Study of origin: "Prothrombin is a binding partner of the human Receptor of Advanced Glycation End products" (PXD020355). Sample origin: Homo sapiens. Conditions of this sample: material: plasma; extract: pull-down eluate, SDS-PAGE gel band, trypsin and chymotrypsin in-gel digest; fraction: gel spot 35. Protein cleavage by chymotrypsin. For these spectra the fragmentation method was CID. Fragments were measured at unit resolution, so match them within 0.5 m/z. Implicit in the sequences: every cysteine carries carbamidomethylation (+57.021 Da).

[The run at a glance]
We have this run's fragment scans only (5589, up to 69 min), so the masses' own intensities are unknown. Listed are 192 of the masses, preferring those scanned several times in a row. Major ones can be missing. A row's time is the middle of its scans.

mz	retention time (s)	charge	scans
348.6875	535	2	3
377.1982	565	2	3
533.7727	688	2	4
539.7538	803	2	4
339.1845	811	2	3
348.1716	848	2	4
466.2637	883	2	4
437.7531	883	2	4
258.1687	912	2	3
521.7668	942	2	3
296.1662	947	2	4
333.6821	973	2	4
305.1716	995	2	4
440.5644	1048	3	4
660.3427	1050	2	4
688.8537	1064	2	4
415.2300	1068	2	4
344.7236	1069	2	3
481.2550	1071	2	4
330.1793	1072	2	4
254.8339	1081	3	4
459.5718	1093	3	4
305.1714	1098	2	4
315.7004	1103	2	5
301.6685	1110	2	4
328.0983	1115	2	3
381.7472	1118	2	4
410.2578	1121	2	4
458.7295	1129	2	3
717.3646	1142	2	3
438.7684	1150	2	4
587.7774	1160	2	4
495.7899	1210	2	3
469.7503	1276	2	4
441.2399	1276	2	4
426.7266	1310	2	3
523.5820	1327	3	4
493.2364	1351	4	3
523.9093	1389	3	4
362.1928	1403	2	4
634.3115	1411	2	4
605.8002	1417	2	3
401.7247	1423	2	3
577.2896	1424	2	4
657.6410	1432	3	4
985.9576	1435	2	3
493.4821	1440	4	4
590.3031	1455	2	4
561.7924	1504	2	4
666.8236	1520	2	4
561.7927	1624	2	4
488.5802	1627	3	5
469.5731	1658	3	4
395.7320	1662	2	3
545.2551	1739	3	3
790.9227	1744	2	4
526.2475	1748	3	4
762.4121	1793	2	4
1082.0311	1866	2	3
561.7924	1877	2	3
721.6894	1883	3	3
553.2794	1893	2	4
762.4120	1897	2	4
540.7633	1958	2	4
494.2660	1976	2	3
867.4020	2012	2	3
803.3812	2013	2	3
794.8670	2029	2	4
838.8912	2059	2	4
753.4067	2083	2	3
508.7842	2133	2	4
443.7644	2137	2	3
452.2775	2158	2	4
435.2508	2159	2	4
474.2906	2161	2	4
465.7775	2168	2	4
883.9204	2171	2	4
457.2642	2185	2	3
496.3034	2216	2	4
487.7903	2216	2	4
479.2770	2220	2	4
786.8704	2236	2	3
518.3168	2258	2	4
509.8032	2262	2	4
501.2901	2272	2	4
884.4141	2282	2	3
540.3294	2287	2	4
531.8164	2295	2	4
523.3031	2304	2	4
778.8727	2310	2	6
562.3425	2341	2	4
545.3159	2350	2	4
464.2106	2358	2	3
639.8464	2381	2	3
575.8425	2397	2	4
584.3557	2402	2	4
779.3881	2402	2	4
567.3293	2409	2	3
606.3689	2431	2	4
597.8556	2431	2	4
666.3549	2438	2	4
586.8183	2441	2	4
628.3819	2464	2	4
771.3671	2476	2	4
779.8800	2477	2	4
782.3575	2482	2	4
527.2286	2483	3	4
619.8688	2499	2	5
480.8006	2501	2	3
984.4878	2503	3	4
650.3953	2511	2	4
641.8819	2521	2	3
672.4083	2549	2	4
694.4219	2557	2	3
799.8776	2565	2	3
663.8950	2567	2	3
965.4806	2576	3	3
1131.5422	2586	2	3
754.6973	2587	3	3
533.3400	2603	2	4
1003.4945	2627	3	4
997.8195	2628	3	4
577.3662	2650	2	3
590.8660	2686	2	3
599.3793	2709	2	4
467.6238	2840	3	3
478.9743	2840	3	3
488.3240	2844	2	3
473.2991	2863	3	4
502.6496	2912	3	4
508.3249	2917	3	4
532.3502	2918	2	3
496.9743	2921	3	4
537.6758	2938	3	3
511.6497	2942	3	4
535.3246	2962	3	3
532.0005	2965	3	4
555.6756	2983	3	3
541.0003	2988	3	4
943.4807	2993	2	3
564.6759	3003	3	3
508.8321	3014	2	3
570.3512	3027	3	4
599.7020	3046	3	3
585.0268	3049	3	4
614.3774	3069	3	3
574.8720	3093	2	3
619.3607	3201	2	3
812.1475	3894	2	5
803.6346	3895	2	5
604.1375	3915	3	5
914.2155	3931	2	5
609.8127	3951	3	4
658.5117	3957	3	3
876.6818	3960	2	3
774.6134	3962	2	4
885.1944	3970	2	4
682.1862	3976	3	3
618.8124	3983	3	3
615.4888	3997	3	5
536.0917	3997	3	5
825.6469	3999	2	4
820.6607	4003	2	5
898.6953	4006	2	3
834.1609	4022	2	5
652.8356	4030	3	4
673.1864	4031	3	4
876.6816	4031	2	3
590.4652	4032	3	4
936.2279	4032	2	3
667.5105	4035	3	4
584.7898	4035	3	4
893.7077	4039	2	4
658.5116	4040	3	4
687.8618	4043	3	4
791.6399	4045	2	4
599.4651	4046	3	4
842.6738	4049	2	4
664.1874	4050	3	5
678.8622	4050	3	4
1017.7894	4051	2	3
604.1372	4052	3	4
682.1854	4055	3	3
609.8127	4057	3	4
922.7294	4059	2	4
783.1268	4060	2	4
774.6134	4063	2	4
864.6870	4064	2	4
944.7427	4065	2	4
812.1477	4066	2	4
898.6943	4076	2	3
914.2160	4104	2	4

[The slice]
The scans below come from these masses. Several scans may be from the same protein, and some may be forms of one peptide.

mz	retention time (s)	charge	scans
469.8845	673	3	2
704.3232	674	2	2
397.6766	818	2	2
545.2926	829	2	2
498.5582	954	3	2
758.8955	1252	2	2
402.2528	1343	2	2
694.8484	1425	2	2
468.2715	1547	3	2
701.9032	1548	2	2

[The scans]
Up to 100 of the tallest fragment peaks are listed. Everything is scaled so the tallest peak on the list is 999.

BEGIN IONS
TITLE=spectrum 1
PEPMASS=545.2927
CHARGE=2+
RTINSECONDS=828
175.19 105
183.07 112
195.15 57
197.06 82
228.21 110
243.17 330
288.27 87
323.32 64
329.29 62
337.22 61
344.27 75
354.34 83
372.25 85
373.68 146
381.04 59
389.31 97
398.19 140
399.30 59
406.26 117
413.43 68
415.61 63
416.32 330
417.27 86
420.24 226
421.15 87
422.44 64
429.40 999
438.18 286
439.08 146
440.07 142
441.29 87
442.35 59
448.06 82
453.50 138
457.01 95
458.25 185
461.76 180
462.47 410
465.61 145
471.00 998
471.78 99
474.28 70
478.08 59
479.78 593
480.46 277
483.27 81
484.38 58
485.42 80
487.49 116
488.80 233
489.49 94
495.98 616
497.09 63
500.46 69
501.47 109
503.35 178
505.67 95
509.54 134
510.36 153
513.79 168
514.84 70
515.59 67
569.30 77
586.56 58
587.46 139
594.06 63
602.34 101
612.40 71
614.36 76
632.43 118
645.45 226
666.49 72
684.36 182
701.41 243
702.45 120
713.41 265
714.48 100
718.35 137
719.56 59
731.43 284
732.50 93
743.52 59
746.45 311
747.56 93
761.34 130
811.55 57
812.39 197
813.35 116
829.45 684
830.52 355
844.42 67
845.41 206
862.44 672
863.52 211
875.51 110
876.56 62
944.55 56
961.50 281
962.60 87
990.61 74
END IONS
Identified fragments: 228.21 [b2]; 243.17 [y2-H2O or y4-H2O²⁺]; 329.29 [b3]; 372.25 [y3-NH3 or y6-H2O²⁺]; 389.31 [y3]; 458.25 [b4]; 479.78 [b8²⁺]; 503.35 [y4]; 569.30 [b5-H2O]; 614.36 [y5-H2O]; 632.43 [y5]; 684.36 [b6-NH3]; 701.41 [b6]; 702.45 [b6 iso1]; 761.34 [y6]; 811.55 [b7-H2O]; 812.39 [b7-NH3]; 813.35 [b7-NH3 iso1]; 829.45 [b7]; 830.52 [b7 iso1]; 844.42 [y7-H2O]; 845.41 [y7-NH3]; 862.44 [y7]; 863.52 [y7 iso1]; 944.55 [y8-NH3]; 961.50 [y8]; 962.60 [y8 iso1]
Proposed peptide: KVTEENKEL
Assignment confidence: confident, 99%

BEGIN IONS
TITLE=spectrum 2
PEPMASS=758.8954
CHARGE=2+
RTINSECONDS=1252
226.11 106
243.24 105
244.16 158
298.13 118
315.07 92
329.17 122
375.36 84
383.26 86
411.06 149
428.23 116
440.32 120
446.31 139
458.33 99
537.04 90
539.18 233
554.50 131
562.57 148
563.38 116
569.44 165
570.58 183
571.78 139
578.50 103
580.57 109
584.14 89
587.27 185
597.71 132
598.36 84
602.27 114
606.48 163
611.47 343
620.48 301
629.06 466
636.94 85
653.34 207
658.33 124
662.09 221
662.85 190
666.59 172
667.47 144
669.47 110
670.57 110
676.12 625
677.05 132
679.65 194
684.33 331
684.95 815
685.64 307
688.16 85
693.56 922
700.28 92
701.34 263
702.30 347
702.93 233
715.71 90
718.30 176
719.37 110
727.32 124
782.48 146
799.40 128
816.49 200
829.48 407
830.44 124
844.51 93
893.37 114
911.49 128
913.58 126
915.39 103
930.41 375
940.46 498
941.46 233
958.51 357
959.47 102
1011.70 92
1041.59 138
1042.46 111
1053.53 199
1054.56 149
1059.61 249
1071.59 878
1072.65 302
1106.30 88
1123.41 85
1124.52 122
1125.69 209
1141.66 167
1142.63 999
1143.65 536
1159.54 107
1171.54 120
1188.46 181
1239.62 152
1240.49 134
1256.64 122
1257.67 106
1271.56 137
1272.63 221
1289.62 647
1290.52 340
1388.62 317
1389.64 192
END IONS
Relative to scan 1, this peptide measures about 427.21 Da heavier. Shared peaks include scan 1's b3, b4, b6 and b7. Moved by the same mass, divided by the ion's charge: that scan's b8²⁺ to 693.56 (b12²⁺ here), y3 to 816.49 (y7 here), y4 to 930.41 (y8 here), y5 to 1059.61 (y9 here), y6 to 1188.46 (y10 here).
Identified fragments: 329.17 [b3]; 428.23 [y4-H2O]; 440.32 [b4-H2O]; 446.31 [y4]; 458.33 [b4]; 587.27 [b5]; 629.06 [b11²⁺]; 684.33 [b6-NH3 or b12-H2O²⁺]; 693.56 [b12²⁺]; 701.34 [b6]; 799.40 [y7-NH3]; 816.49 [y7]; 829.48 [b7]; 830.44 [b7 iso1]; 930.41 [y8]; 940.46 [b8-H2O]; 958.51 [b8]; 959.47 [b8 iso1]; 1041.59 [y9-H2O]; 1042.46 [y9-H2O iso1]; 1053.53 [b9-H2O]; 1059.61 [y9]; 1071.59 [b9]; 1072.65 [b9 iso1]; 1124.52 [b10-H2O]; 1142.63 [b10]; 1143.65 [b10 iso1]; 1171.54 [y10-NH3]; 1188.46 [y10]; 1239.62 [b11-NH3]; 1240.49 [b11-NH3 iso1]; 1256.64 [b11]; 1257.67 [b11 iso1]; 1272.63 [y11-NH3]; 1289.62 [y11]; 1290.52 [y11 iso1]; 1388.62 [y12]; 1389.64 [y12 iso1]
Proposed peptide: KVTEENKELANEL
Assignment confidence: confident, 99%

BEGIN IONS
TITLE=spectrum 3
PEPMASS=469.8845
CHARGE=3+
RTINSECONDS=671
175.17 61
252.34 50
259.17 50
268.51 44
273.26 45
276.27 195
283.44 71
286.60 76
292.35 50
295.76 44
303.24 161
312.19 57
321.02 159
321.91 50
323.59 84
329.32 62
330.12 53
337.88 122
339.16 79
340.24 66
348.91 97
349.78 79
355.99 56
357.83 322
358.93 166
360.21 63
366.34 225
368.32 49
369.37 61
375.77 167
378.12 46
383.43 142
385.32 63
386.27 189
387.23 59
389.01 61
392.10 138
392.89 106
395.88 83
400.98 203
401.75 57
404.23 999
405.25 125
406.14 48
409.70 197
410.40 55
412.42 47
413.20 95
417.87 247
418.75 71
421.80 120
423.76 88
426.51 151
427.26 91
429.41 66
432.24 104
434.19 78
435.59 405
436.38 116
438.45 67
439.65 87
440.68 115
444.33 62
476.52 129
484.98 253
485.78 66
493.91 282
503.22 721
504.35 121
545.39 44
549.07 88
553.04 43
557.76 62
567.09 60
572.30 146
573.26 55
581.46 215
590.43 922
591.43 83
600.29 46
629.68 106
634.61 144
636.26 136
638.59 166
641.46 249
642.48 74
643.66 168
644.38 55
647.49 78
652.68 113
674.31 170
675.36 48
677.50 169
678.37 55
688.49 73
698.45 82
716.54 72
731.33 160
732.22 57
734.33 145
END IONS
Identified fragments: 175.17 [y1]; 276.27 [y2]; 337.88 [b5²⁺]; 366.34 [b6²⁺]; 385.32 [b3]; 386.27 [y3-H2O]; 404.23 [y3]; 405.25 [y3 iso1]; 409.70 [b7²⁺]; 432.24 [y8²⁺ or y11³⁺]; 545.39 [b4]; 590.43 [y5 or y10²⁺]; 674.31 [b5]; 675.36 [b5 iso1]; 677.50 [y6]; 678.37 [y6 iso1]; 731.33 [b6]; 732.22 [b6 iso1]; 734.33 [y7]
Proposed peptide: NNRCEGSSVQTR
Assignment confidence: confident, 99%

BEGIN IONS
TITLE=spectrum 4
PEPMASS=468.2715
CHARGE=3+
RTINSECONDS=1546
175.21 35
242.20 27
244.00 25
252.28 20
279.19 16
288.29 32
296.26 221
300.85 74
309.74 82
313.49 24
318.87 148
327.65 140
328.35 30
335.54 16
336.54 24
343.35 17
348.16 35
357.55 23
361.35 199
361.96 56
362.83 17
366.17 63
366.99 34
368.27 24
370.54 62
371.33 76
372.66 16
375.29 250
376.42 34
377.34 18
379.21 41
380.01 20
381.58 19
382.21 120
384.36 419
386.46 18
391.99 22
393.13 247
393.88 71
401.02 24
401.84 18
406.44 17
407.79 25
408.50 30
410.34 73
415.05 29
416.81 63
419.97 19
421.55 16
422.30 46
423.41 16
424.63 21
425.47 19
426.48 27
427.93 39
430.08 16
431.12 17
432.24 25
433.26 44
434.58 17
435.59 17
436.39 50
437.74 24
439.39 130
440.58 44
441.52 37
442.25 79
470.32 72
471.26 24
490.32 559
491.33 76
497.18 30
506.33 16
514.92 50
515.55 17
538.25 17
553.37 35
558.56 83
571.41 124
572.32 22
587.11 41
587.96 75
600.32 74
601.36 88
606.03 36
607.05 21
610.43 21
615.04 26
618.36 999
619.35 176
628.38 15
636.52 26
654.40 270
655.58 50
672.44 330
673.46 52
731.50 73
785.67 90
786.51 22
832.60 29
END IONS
Identified fragments: 175.21 [y1]; 288.29 [y2]; 309.74 [y5²⁺]; 327.65 [b6-H2O²⁺]; 371.33 [b3]; 375.29 [y3]; 376.42 [y3 iso1]; 384.36 [b7-H2O²⁺]; 393.13 [b7²⁺]; 416.81 [y7²⁺]; 470.32 [b4]; 471.26 [b4 iso1]; 490.32 [y4]; 491.33 [y4 iso1]; 553.37 [b5-H2O]; 558.56 [b10²⁺]; 571.41 [b5]; 572.32 [b5 iso1]; 600.32 [y5-H2O]; 601.36 [y5-NH3]; 618.36 [y5]; 619.35 [y5 iso1]; 654.40 [b6-H2O]; 655.58 [b6-H2O iso1]; 672.44 [b6]; 673.46 [b6 iso1]; 731.50 [y6]; 785.67 [b7]; 786.51 [b7 iso1]
Proposed peptide: RTIVTTLQDSIR
Assignment confidence: confident, 99%

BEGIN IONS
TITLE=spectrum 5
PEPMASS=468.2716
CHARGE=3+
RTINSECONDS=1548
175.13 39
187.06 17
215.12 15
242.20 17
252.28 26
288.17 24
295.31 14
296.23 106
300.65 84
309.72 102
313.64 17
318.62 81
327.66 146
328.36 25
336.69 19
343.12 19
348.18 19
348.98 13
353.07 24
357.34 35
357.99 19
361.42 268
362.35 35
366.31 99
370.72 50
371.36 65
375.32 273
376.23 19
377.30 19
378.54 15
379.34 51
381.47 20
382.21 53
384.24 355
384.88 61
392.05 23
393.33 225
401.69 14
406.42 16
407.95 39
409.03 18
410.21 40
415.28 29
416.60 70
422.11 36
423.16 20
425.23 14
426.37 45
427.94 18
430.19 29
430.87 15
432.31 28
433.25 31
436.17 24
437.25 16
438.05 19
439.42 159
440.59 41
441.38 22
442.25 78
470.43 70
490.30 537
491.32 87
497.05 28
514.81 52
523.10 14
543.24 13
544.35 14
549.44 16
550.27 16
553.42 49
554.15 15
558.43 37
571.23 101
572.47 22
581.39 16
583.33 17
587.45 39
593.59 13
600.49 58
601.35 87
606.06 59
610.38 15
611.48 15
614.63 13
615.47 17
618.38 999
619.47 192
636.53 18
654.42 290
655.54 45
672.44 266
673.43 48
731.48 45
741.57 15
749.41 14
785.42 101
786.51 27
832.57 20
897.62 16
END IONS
Same precursor as scan 4 and at about the same time. Recurring here: scan 4's b10²⁺, y1, y2, y3, y4, y5, y5²⁺ and y6.
Identified fragments: 175.13 [y1]; 288.17 [y2]; 309.72 [y5²⁺]; 327.66 [b6-H2O²⁺]; 366.31 [y6²⁺]; 371.36 [b3]; 375.32 [y3]; 376.23 [y3 iso1]; 384.24 [b7-H2O²⁺]; 393.33 [b7²⁺]; 470.43 [b4]; 490.30 [y4]; 491.32 [y4 iso1]; 514.81 [b9²⁺]; 553.42 [b5-H2O]; 558.43 [b10²⁺]; 571.23 [b5]; 601.35 [y5-NH3]; 618.38 [y5]; 619.47 [y5 iso1]; 654.42 [b6-H2O]; 655.54 [b6-H2O iso1]; 672.44 [b6]; 673.43 [b6 iso1]; 731.48 [y6]; 785.42 [b7]; 786.51 [b7 iso1]; 832.57 [y7]
Proposed peptide: RTIVTTLQDSIR
Assignment confidence: confident, 99%

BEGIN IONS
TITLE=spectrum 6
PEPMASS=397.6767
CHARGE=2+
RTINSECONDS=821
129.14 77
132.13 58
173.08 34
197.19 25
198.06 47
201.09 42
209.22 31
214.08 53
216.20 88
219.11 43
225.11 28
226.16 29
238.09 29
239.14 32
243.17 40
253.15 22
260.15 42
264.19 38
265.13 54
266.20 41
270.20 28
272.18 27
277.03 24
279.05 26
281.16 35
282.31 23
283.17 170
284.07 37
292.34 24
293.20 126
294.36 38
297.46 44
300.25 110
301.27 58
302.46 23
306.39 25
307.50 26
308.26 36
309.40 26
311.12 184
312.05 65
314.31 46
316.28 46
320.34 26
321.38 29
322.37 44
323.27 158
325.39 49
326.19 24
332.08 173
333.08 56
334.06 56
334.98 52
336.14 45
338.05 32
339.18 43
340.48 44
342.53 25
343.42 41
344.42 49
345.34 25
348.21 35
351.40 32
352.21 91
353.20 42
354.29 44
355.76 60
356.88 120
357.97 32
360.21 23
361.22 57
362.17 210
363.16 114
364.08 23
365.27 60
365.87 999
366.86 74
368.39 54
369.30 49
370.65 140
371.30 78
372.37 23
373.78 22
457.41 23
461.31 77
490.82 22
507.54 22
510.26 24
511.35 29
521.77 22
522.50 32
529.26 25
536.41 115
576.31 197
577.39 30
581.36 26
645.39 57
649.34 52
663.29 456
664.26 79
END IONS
Identified fragments: 132.13 [y1]; 197.19 [b2-NH3]; 219.11 [y2]; 283.17 [b3-H2O]; 461.31 [b4]; 576.31 [b5]; 577.39 [b5 iso1]; 663.29 [b6]; 664.26 [b6 iso1]
Proposed peptide: GRSCDSL
Assignment confidence: confident, 99%

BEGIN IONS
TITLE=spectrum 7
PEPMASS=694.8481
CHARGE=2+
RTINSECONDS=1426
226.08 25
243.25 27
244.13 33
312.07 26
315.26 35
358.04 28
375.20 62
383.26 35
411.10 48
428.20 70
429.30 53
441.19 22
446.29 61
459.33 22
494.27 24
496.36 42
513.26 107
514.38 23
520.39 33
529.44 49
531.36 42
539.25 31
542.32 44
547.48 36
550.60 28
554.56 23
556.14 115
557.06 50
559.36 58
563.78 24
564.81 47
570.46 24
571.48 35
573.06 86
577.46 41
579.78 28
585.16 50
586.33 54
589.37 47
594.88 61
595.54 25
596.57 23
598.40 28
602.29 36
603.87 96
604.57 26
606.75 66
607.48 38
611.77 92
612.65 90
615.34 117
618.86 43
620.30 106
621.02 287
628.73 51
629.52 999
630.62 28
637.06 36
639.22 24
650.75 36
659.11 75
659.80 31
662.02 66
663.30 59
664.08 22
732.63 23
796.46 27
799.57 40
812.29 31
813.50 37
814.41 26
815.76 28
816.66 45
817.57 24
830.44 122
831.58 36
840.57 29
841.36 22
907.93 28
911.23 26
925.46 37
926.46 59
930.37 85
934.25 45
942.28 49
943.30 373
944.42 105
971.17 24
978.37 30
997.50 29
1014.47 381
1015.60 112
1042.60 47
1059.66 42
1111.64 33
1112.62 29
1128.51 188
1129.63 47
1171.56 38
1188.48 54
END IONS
Against scan 2, the neutral mass is about 128.09 Da lighter. Shared peaks include that scan's y4, y8 and y10. Moved by the same mass: that scan's b6 to 573.06 (b5 here), b8 to 830.44 (b7 here), b9 to 943.30 (b8 here), b10 to 1014.47 (b9 here), b11 to 1128.51 (b10 here).
Identified fragments: 312.07 [b3-H2O]; 375.20 [y3]; 428.20 [y4-H2O]; 441.19 [b4-H2O]; 446.29 [y4]; 556.14 [b5-NH3]; 557.06 [b5-NH3 iso1]; 559.36 [y5]; 573.06 [b5]; 620.30 [b11-H2O²⁺]; 629.52 [b11²⁺]; 812.29 [b7-H2O]; 830.44 [b7]; 831.58 [b7 iso1]; 925.46 [b8-H2O]; 926.46 [b8-NH3]; 930.37 [y8]; 943.30 [b8]; 944.42 [b8 iso1]; 997.50 [b9-NH3]; 1014.47 [b9]; 1015.60 [b9 iso1]; 1128.51 [b10]; 1129.63 [b10 iso1]; 1188.48 [y10]
Proposed peptide: VTEENKELANEL
Assignment confidence: confident, 99%

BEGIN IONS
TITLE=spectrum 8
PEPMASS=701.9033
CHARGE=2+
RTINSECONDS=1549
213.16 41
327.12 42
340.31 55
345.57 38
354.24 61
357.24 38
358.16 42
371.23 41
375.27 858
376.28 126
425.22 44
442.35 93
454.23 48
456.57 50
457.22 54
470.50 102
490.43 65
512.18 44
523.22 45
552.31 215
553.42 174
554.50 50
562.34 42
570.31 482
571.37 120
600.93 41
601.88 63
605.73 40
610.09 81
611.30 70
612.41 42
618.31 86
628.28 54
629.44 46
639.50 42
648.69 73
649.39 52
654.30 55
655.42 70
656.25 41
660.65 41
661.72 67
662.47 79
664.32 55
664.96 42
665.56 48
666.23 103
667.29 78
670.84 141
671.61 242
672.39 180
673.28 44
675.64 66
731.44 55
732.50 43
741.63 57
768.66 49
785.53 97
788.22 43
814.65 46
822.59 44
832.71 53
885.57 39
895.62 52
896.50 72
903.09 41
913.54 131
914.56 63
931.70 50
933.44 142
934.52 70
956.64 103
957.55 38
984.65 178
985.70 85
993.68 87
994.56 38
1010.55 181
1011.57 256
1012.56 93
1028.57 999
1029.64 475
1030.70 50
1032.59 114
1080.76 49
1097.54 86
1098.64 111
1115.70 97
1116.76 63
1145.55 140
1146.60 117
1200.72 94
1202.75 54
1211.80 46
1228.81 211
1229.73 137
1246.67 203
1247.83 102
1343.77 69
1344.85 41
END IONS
Same neutral mass as scan 4, in a different charge state and at about the same time. The peaks in common include scan 4's b3, b4, b5, b7, y3, y5 and y6.
Identified fragments: 354.24 [b3-NH3]; 358.16 [y3-NH3]; 371.23 [b3]; 375.27 [y3]; 376.28 [y3 iso1]; 442.35 [a4]; 470.50 [b4]; 571.37 [b5]; 618.31 [y5]; 654.30 [b6-H2O]; 655.42 [b6-NH3]; 731.44 [y6]; 785.53 [b7]; 885.57 [a8]; 895.62 [b8-H2O]; 896.50 [b8-NH3]; 913.54 [b8]; 914.56 [b8 iso1]; 933.44 [y8]; 934.52 [y8 iso1]; 1010.55 [b9-H2O]; 1011.57 [b9-NH3]; 1012.56 [b9-NH3 iso1]; 1028.57 [b9]; 1029.64 [b9 iso1]; 1032.59 [y9]; 1097.54 [b10-H2O]; 1098.64 [b10-NH3]; 1115.70 [b10]; 1116.76 [b10 iso1]; 1145.55 [y10]; 1146.60 [y10 iso1]; 1200.72 [a11]; 1228.81 [b11]; 1229.73 [b11 iso1]; 1246.67 [y11]; 1247.83 [y11 iso1]
Proposed peptide: RTIVTTLQDSIR
Assignment confidence: confident, 99%

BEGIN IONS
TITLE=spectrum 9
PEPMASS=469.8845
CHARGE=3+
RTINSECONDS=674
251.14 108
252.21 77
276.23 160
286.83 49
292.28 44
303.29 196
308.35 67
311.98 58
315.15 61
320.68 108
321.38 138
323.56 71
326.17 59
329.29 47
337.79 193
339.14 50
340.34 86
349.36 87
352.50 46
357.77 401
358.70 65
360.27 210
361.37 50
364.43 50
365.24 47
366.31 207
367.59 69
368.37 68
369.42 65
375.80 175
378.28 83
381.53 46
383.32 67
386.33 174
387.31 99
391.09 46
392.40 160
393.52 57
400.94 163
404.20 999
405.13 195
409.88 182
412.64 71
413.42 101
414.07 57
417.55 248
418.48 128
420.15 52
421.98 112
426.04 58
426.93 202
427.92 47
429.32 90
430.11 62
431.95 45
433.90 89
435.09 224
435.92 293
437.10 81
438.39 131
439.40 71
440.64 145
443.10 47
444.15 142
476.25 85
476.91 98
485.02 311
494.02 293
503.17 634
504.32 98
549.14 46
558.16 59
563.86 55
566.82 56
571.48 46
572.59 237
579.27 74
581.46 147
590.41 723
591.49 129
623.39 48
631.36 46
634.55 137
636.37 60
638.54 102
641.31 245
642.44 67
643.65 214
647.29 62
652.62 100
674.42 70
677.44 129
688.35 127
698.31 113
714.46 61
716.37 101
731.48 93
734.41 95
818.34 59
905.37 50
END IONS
The same precursor as scan 3 and at about the same time. Shared peaks include that scan's b5, b5²⁺, b6²⁺, b7²⁺, y2, y3, y6 and y7.
Identified fragments: 276.23 [y2]; 337.79 [b5²⁺]; 366.31 [b6²⁺]; 404.20 [y3]; 405.13 [y3 iso1]; 409.88 [b7²⁺]; 503.17 [y4]; 504.32 [y4 iso1]; 590.41 [y5 or y10²⁺]; 674.42 [b5]; 677.44 [y6]; 734.41 [y7]; 818.34 [b7]; 905.37 [b8]
Proposed peptide: NNRCEGSSVQTR
Assignment confidence: confident, 99%

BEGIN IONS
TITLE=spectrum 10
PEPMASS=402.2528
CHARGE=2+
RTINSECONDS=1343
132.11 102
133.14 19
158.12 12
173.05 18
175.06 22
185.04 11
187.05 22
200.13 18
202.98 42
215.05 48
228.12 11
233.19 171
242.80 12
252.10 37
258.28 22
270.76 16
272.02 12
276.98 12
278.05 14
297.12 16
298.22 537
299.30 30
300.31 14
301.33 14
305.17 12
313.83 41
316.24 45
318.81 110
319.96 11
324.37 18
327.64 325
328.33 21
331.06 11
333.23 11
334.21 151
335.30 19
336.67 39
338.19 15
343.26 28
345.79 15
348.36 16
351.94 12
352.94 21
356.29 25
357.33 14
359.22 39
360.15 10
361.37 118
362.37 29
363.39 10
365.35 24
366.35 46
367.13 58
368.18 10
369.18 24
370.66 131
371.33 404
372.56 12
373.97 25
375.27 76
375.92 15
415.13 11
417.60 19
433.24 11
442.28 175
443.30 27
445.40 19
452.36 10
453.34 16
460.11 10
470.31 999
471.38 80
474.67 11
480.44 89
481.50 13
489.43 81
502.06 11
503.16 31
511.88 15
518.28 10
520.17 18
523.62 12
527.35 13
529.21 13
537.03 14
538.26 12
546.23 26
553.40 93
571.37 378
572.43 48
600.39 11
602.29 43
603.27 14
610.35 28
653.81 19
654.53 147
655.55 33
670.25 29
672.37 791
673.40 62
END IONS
Compared with scan 8, this peptide measures about 599.30 Da lighter. The peaks in common include scan 8's b3, b4 and b5. Moved by the same mass: that scan's y6 to 132.11 (y1 here), y8 to 334.21 (y3 here).
Identified fragments: 132.11 [y1]; 233.19 [y2]; 258.28 [b2]; 316.24 [y3-H2O]; 334.21 [y3]; 343.26 [a3]; 371.33 [b3]; 442.28 [a4]; 470.31 [b4]; 471.38 [b4 iso1]; 553.40 [b5-H2O]; 571.37 [b5]; 572.43 [b5 iso1]; 654.53 [b6-H2O]; 655.55 [b6-H2O iso1]; 672.37 [b6]; 673.40 [b6 iso1]
Proposed peptide: RTIVTTL
Assignment confidence: confident, 99%

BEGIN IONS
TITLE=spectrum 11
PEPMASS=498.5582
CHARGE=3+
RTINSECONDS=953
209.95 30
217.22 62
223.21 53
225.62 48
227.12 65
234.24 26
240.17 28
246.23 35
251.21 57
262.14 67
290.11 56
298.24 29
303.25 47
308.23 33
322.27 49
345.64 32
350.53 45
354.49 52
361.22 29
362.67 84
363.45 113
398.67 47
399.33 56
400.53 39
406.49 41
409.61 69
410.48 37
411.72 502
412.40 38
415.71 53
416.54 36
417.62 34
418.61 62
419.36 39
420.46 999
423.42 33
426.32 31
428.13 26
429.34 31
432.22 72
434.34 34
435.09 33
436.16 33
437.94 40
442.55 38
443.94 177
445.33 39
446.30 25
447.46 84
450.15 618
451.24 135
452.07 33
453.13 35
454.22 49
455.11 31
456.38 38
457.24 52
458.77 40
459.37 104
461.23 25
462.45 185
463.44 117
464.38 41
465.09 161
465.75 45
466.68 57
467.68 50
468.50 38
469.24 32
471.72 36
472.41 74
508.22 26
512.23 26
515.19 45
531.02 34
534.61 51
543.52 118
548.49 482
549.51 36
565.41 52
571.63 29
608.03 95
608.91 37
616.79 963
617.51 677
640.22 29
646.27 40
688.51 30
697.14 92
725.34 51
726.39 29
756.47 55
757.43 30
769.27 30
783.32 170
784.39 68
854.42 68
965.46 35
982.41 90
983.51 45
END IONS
Identified fragments: 262.14 [b2]; 363.45 [y5²⁺]; 411.72 [y9³⁺]; 443.94 [b10³⁺]; 450.15 [y3]; 451.24 [y3 iso1]; 465.09 [b7²⁺ or y10³⁺]; 512.23 [b4]; 548.49 [y8²⁺]; 608.03 [y9-H2O²⁺]; 616.79 [y9²⁺]; 640.22 [b5]; 697.14 [y10²⁺]; 725.34 [y5]; 726.39 [y5 iso1]; 769.27 [b6]; 854.42 [y6]; 982.41 [y7]; 983.51 [y7 iso1]
Proposed peptide: TCHIQECDKRF
Assignment confidence: confident, 99%

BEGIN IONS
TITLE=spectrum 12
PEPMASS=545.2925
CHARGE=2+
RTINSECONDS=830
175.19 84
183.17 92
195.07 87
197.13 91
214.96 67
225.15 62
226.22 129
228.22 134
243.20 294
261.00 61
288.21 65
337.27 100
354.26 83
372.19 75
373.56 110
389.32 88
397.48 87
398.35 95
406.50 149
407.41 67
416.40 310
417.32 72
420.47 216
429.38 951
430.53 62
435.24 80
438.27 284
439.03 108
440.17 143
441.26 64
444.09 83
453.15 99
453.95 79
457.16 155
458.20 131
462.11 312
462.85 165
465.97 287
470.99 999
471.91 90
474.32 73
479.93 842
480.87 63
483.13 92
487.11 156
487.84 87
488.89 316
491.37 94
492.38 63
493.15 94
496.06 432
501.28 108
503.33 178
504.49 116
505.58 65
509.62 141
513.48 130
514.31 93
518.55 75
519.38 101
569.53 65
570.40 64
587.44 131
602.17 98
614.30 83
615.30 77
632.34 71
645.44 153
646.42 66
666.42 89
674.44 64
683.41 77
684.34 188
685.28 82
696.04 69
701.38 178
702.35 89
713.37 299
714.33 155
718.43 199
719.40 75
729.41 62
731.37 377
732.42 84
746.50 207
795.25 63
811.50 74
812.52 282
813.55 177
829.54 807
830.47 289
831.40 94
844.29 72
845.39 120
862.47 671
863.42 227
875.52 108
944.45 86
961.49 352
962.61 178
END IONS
The same precursor as scan 1 and at about the same time. The peaks in common include that scan's b6, b7, b8²⁺, y3, y4, y5, y7 and y8.
Identified fragments: 228.22 [b2]; 243.20 [y2-H2O or y4-H2O²⁺]; 389.32 [y3]; 479.93 [b8²⁺]; 503.33 [y4]; 587.44 [b5]; 632.34 [y5]; 683.41 [b6-H2O]; 684.34 [b6-NH3]; 685.28 [b6-NH3 iso1]; 701.38 [b6]; 702.35 [b6 iso1]; 811.50 [b7-H2O]; 829.54 [b7]; 830.47 [b7 iso1]; 845.39 [y7-NH3]; 862.47 [y7]; 863.42 [y7 iso1]; 944.45 [y8-NH3]; 961.49 [y8]; 962.61 [y8 iso1]
Proposed peptide: KVTEENKEL
Assignment confidence: confident, 99%

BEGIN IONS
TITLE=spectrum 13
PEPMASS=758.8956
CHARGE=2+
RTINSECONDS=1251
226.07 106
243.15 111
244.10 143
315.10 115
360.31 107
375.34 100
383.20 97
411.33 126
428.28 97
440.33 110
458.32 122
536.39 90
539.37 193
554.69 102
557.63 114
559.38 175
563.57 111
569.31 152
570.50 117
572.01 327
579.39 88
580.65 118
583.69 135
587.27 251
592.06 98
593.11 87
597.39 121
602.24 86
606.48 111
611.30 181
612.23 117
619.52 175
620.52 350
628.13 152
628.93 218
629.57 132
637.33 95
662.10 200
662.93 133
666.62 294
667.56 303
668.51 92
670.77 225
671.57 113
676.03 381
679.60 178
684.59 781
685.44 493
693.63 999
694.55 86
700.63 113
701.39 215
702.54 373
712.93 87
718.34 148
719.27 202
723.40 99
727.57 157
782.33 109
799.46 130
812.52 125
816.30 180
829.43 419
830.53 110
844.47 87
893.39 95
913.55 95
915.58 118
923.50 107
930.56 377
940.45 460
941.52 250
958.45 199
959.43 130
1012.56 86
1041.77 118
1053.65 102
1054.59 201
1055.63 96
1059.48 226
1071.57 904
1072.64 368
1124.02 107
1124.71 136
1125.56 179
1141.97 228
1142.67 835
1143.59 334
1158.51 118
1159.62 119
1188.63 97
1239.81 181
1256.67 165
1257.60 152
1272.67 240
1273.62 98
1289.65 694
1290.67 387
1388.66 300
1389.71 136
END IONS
Same precursor as scan 2 and at about the same time. The peaks in common include that scan's b11, b12²⁺, y7, y8, y9, y10, y11 and y12.
Identified fragments: 243.15 [y2-H2O]; 440.33 [b4-H2O]; 458.32 [b4]; 559.38 [y5 or a5]; 569.31 [b5-H2O]; 572.01 [b10²⁺]; 587.27 [b5]; 693.63 [b12²⁺]; 701.39 [b6]; 799.46 [y7-NH3]; 816.30 [y7]; 829.43 [b7]; 830.53 [b7 iso1]; 930.56 [y8]; 940.45 [b8-H2O]; 941.52 [b8-H2O iso1]; 958.45 [b8]; 959.43 [b8 iso1]; 1059.48 [y9]; 1071.57 [b9]; 1072.64 [b9 iso1]; 1125.56 [b10-NH3]; 1142.67 [b10]; 1143.59 [b10 iso1]; 1188.63 [y10]; 1256.67 [b11]; 1257.60 [b11 iso1]; 1289.65 [y11]; 1290.67 [y11 iso1]; 1388.66 [y12]; 1389.71 [y12 iso1]
Proposed peptide: KVTEENKELANEL
Assignment confidence: confident, 99%

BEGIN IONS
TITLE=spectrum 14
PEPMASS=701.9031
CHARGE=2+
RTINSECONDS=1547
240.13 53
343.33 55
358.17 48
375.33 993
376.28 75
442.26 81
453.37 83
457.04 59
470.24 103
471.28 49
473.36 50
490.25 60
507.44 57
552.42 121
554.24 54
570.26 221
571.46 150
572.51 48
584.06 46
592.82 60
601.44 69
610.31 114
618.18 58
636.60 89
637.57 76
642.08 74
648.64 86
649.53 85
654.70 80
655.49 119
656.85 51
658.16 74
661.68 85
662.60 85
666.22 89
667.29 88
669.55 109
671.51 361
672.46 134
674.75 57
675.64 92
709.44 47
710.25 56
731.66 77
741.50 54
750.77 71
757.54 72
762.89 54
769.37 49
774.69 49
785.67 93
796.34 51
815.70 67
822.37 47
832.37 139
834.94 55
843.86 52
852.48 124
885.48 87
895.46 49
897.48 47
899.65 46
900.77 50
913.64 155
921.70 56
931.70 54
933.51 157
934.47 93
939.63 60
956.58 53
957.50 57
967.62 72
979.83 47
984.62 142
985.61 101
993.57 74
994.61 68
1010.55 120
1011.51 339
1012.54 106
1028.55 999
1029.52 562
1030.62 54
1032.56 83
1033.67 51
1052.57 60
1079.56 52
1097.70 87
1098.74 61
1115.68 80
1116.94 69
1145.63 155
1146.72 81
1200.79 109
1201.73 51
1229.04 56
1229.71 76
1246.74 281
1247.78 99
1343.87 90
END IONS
Same precursor as scan 8 and at about the same time. The peaks in common include that scan's b8, b9, b10, y3, y8, y9, y10 and y11.
Identified fragments: 240.13 [b2-H2O]; 343.33 [a3]; 375.33 [y3]; 376.28 [y3 iso1]; 442.26 [a4]; 453.37 [b4-NH3]; 470.24 [b4]; 490.25 [y4]; 554.24 [b5-NH3]; 655.49 [b6-NH3]; 757.54 [a7]; 785.67 [b7]; 832.37 [y7]; 895.46 [b8-H2O]; 913.64 [b8]; 933.51 [y8]; 934.47 [y8 iso1]; 1010.55 [b9-H2O]; 1011.51 [b9-NH3]; 1012.54 [b9-NH3 iso1]; 1028.55 [b9]; 1029.52 [b9 iso1]; 1032.56 [y9]; 1033.67 [y9 iso1]; 1097.70 [b10-H2O]; 1115.68 [b10]; 1145.63 [y10]; 1146.72 [y10 iso1]; 1229.71 [y11-NH3]; 1246.74 [y11]; 1247.78 [y11 iso1]
Proposed peptide: RTIVTTLQDSIR
Assignment confidence: confident, 99%

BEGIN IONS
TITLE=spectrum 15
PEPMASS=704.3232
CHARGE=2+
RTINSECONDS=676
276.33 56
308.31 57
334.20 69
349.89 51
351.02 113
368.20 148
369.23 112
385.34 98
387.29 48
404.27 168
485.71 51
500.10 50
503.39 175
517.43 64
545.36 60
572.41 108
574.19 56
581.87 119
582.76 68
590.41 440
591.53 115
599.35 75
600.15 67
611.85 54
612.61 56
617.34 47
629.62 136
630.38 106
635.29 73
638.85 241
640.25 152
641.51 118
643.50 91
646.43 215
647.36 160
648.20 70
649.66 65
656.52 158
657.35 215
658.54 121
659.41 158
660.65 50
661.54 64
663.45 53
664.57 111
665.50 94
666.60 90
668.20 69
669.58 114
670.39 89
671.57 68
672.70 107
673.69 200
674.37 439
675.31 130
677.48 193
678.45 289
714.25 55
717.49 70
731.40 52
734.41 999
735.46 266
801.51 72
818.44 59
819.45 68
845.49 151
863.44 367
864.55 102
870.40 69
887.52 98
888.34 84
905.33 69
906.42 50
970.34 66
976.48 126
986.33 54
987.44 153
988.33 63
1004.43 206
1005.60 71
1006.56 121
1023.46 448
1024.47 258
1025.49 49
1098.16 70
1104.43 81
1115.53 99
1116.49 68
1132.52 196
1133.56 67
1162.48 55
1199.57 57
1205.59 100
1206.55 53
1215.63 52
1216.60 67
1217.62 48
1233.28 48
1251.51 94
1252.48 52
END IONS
The same neutral mass as scan 3, in a different charge state and at about the same time. The peaks in common include that scan's b3, b4, b5, b6, y2, y3, y6 and y7.
Identified fragments: 276.33 [y2]; 368.20 [b3-NH3]; 385.34 [b3]; 387.29 [y3-NH3]; 404.27 [y3]; 503.39 [y4]; 545.36 [b4]; 590.41 [y5]; 591.53 [y5 iso1]; 657.35 [b5-NH3]; 658.54 [b5-NH3 iso1]; 659.41 [y6-H2O]; 674.37 [b5]; 675.31 [b5 iso1]; 677.48 [y6]; 714.25 [b6-NH3]; 731.40 [b6]; 734.41 [y7]; 735.46 [y7 iso1]; 818.44 [b7]; 845.49 [y8-H2O]; 863.44 [y8]; 864.55 [y8 iso1]; 905.33 [b8]; 906.42 [b8 iso1]; 976.48 [a9]; 987.44 [b9-NH3]; 988.33 [b9-NH3 iso1]; 1004.43 [b9]; 1005.60 [b9 iso1]; 1023.46 [y9]; 1024.47 [y9 iso1]; 1115.53 [b10-NH3]; 1116.49 [b10-NH3 iso1]; 1132.52 [b10]; 1133.56 [b10 iso1]; 1162.48 [y10-NH3]; 1205.59 [a11]; 1215.63 [b11-H2O]; 1216.60 [b11-NH3]; 1217.62 [b11-NH3 iso1]
Proposed peptide: NNRCEGSSVQTR
Assignment confidence: confident, 99%

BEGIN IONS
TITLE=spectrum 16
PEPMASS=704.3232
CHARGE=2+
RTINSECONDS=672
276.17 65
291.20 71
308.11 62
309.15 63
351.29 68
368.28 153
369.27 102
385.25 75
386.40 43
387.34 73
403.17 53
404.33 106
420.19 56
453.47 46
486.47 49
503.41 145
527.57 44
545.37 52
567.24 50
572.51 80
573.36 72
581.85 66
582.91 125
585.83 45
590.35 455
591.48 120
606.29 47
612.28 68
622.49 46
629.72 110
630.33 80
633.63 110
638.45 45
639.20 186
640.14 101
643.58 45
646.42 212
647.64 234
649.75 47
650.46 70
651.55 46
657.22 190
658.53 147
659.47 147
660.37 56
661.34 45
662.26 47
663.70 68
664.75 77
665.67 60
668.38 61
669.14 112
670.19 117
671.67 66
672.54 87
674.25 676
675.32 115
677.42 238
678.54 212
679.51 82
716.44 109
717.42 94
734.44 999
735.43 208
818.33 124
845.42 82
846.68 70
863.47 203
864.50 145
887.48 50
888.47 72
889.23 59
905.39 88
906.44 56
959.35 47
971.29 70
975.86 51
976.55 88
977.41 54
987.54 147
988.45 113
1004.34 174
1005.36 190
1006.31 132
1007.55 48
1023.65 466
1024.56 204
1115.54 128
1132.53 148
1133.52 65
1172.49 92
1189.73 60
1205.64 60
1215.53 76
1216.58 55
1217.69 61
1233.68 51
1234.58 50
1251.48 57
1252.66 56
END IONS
The same precursor as scan 15 and at about the same time. Recurring here: scan 15's y2, y3, y4, y5, y6, y7, y8 and y9.
Identified fragments: 276.17 [y2]; 385.25 [b3]; 387.34 [y3-NH3]; 404.33 [y3]; 503.41 [y4]; 545.37 [b4]; 590.35 [y5]; 591.48 [y5 iso1]; 646.42 [a5]; 647.64 [y11²⁺]; 657.22 [b5-NH3]; 674.25 [b5]; 675.32 [b5 iso1]; 677.42 [y6]; 716.44 [y7-H2O]; 734.44 [y7]; 735.43 [y7 iso1]; 818.33 [b7]; 845.42 [y8-H2O]; 863.47 [y8]; 864.50 [y8 iso1]; 887.48 [b8-H2O]; 888.47 [b8-NH3]; 905.39 [b8]; 906.44 [b8 iso1]; 987.54 [b9-NH3]; 988.45 [b9-NH3 iso1]; 1004.34 [b9]; 1023.65 [y9]; 1024.56 [y9 iso1]; 1115.54 [b10-NH3]; 1132.53 [b10]; 1133.52 [b10 iso1]; 1215.53 [b11-H2O]; 1233.68 [b11]; 1234.58 [b11 iso1]
Proposed peptide: NNRCEGSSVQTR
Assignment confidence: confident, 99%

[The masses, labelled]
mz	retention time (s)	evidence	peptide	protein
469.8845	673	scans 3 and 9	NNRCEGSSVQTR	THBS1
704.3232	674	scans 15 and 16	NNRCEGSSVQTR	THBS1
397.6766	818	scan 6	GRSCDSL	THBS1
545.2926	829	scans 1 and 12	KVTEENKEL	THBS1
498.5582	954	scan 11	TCHIQECDKRF	THBS1
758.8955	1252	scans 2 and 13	KVTEENKELANEL	THBS1
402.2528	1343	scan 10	RTIVTTL	THBS1
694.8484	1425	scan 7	VTEENKELANEL	THBS1
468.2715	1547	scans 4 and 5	RTIVTTLQDSIR	THBS1
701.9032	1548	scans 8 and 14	RTIVTTLQDSIR	THBS1

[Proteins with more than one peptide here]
- Scans 1, 2, 3, 4, 5, 6, 7, 8, 9, 10, 11, 12, 13, 14, 15 and 16: 8 peptides of Thrombospondin-1 (THBS1, P07996). These scans cover residues 288-312 and 403-432 of its 1170 residues.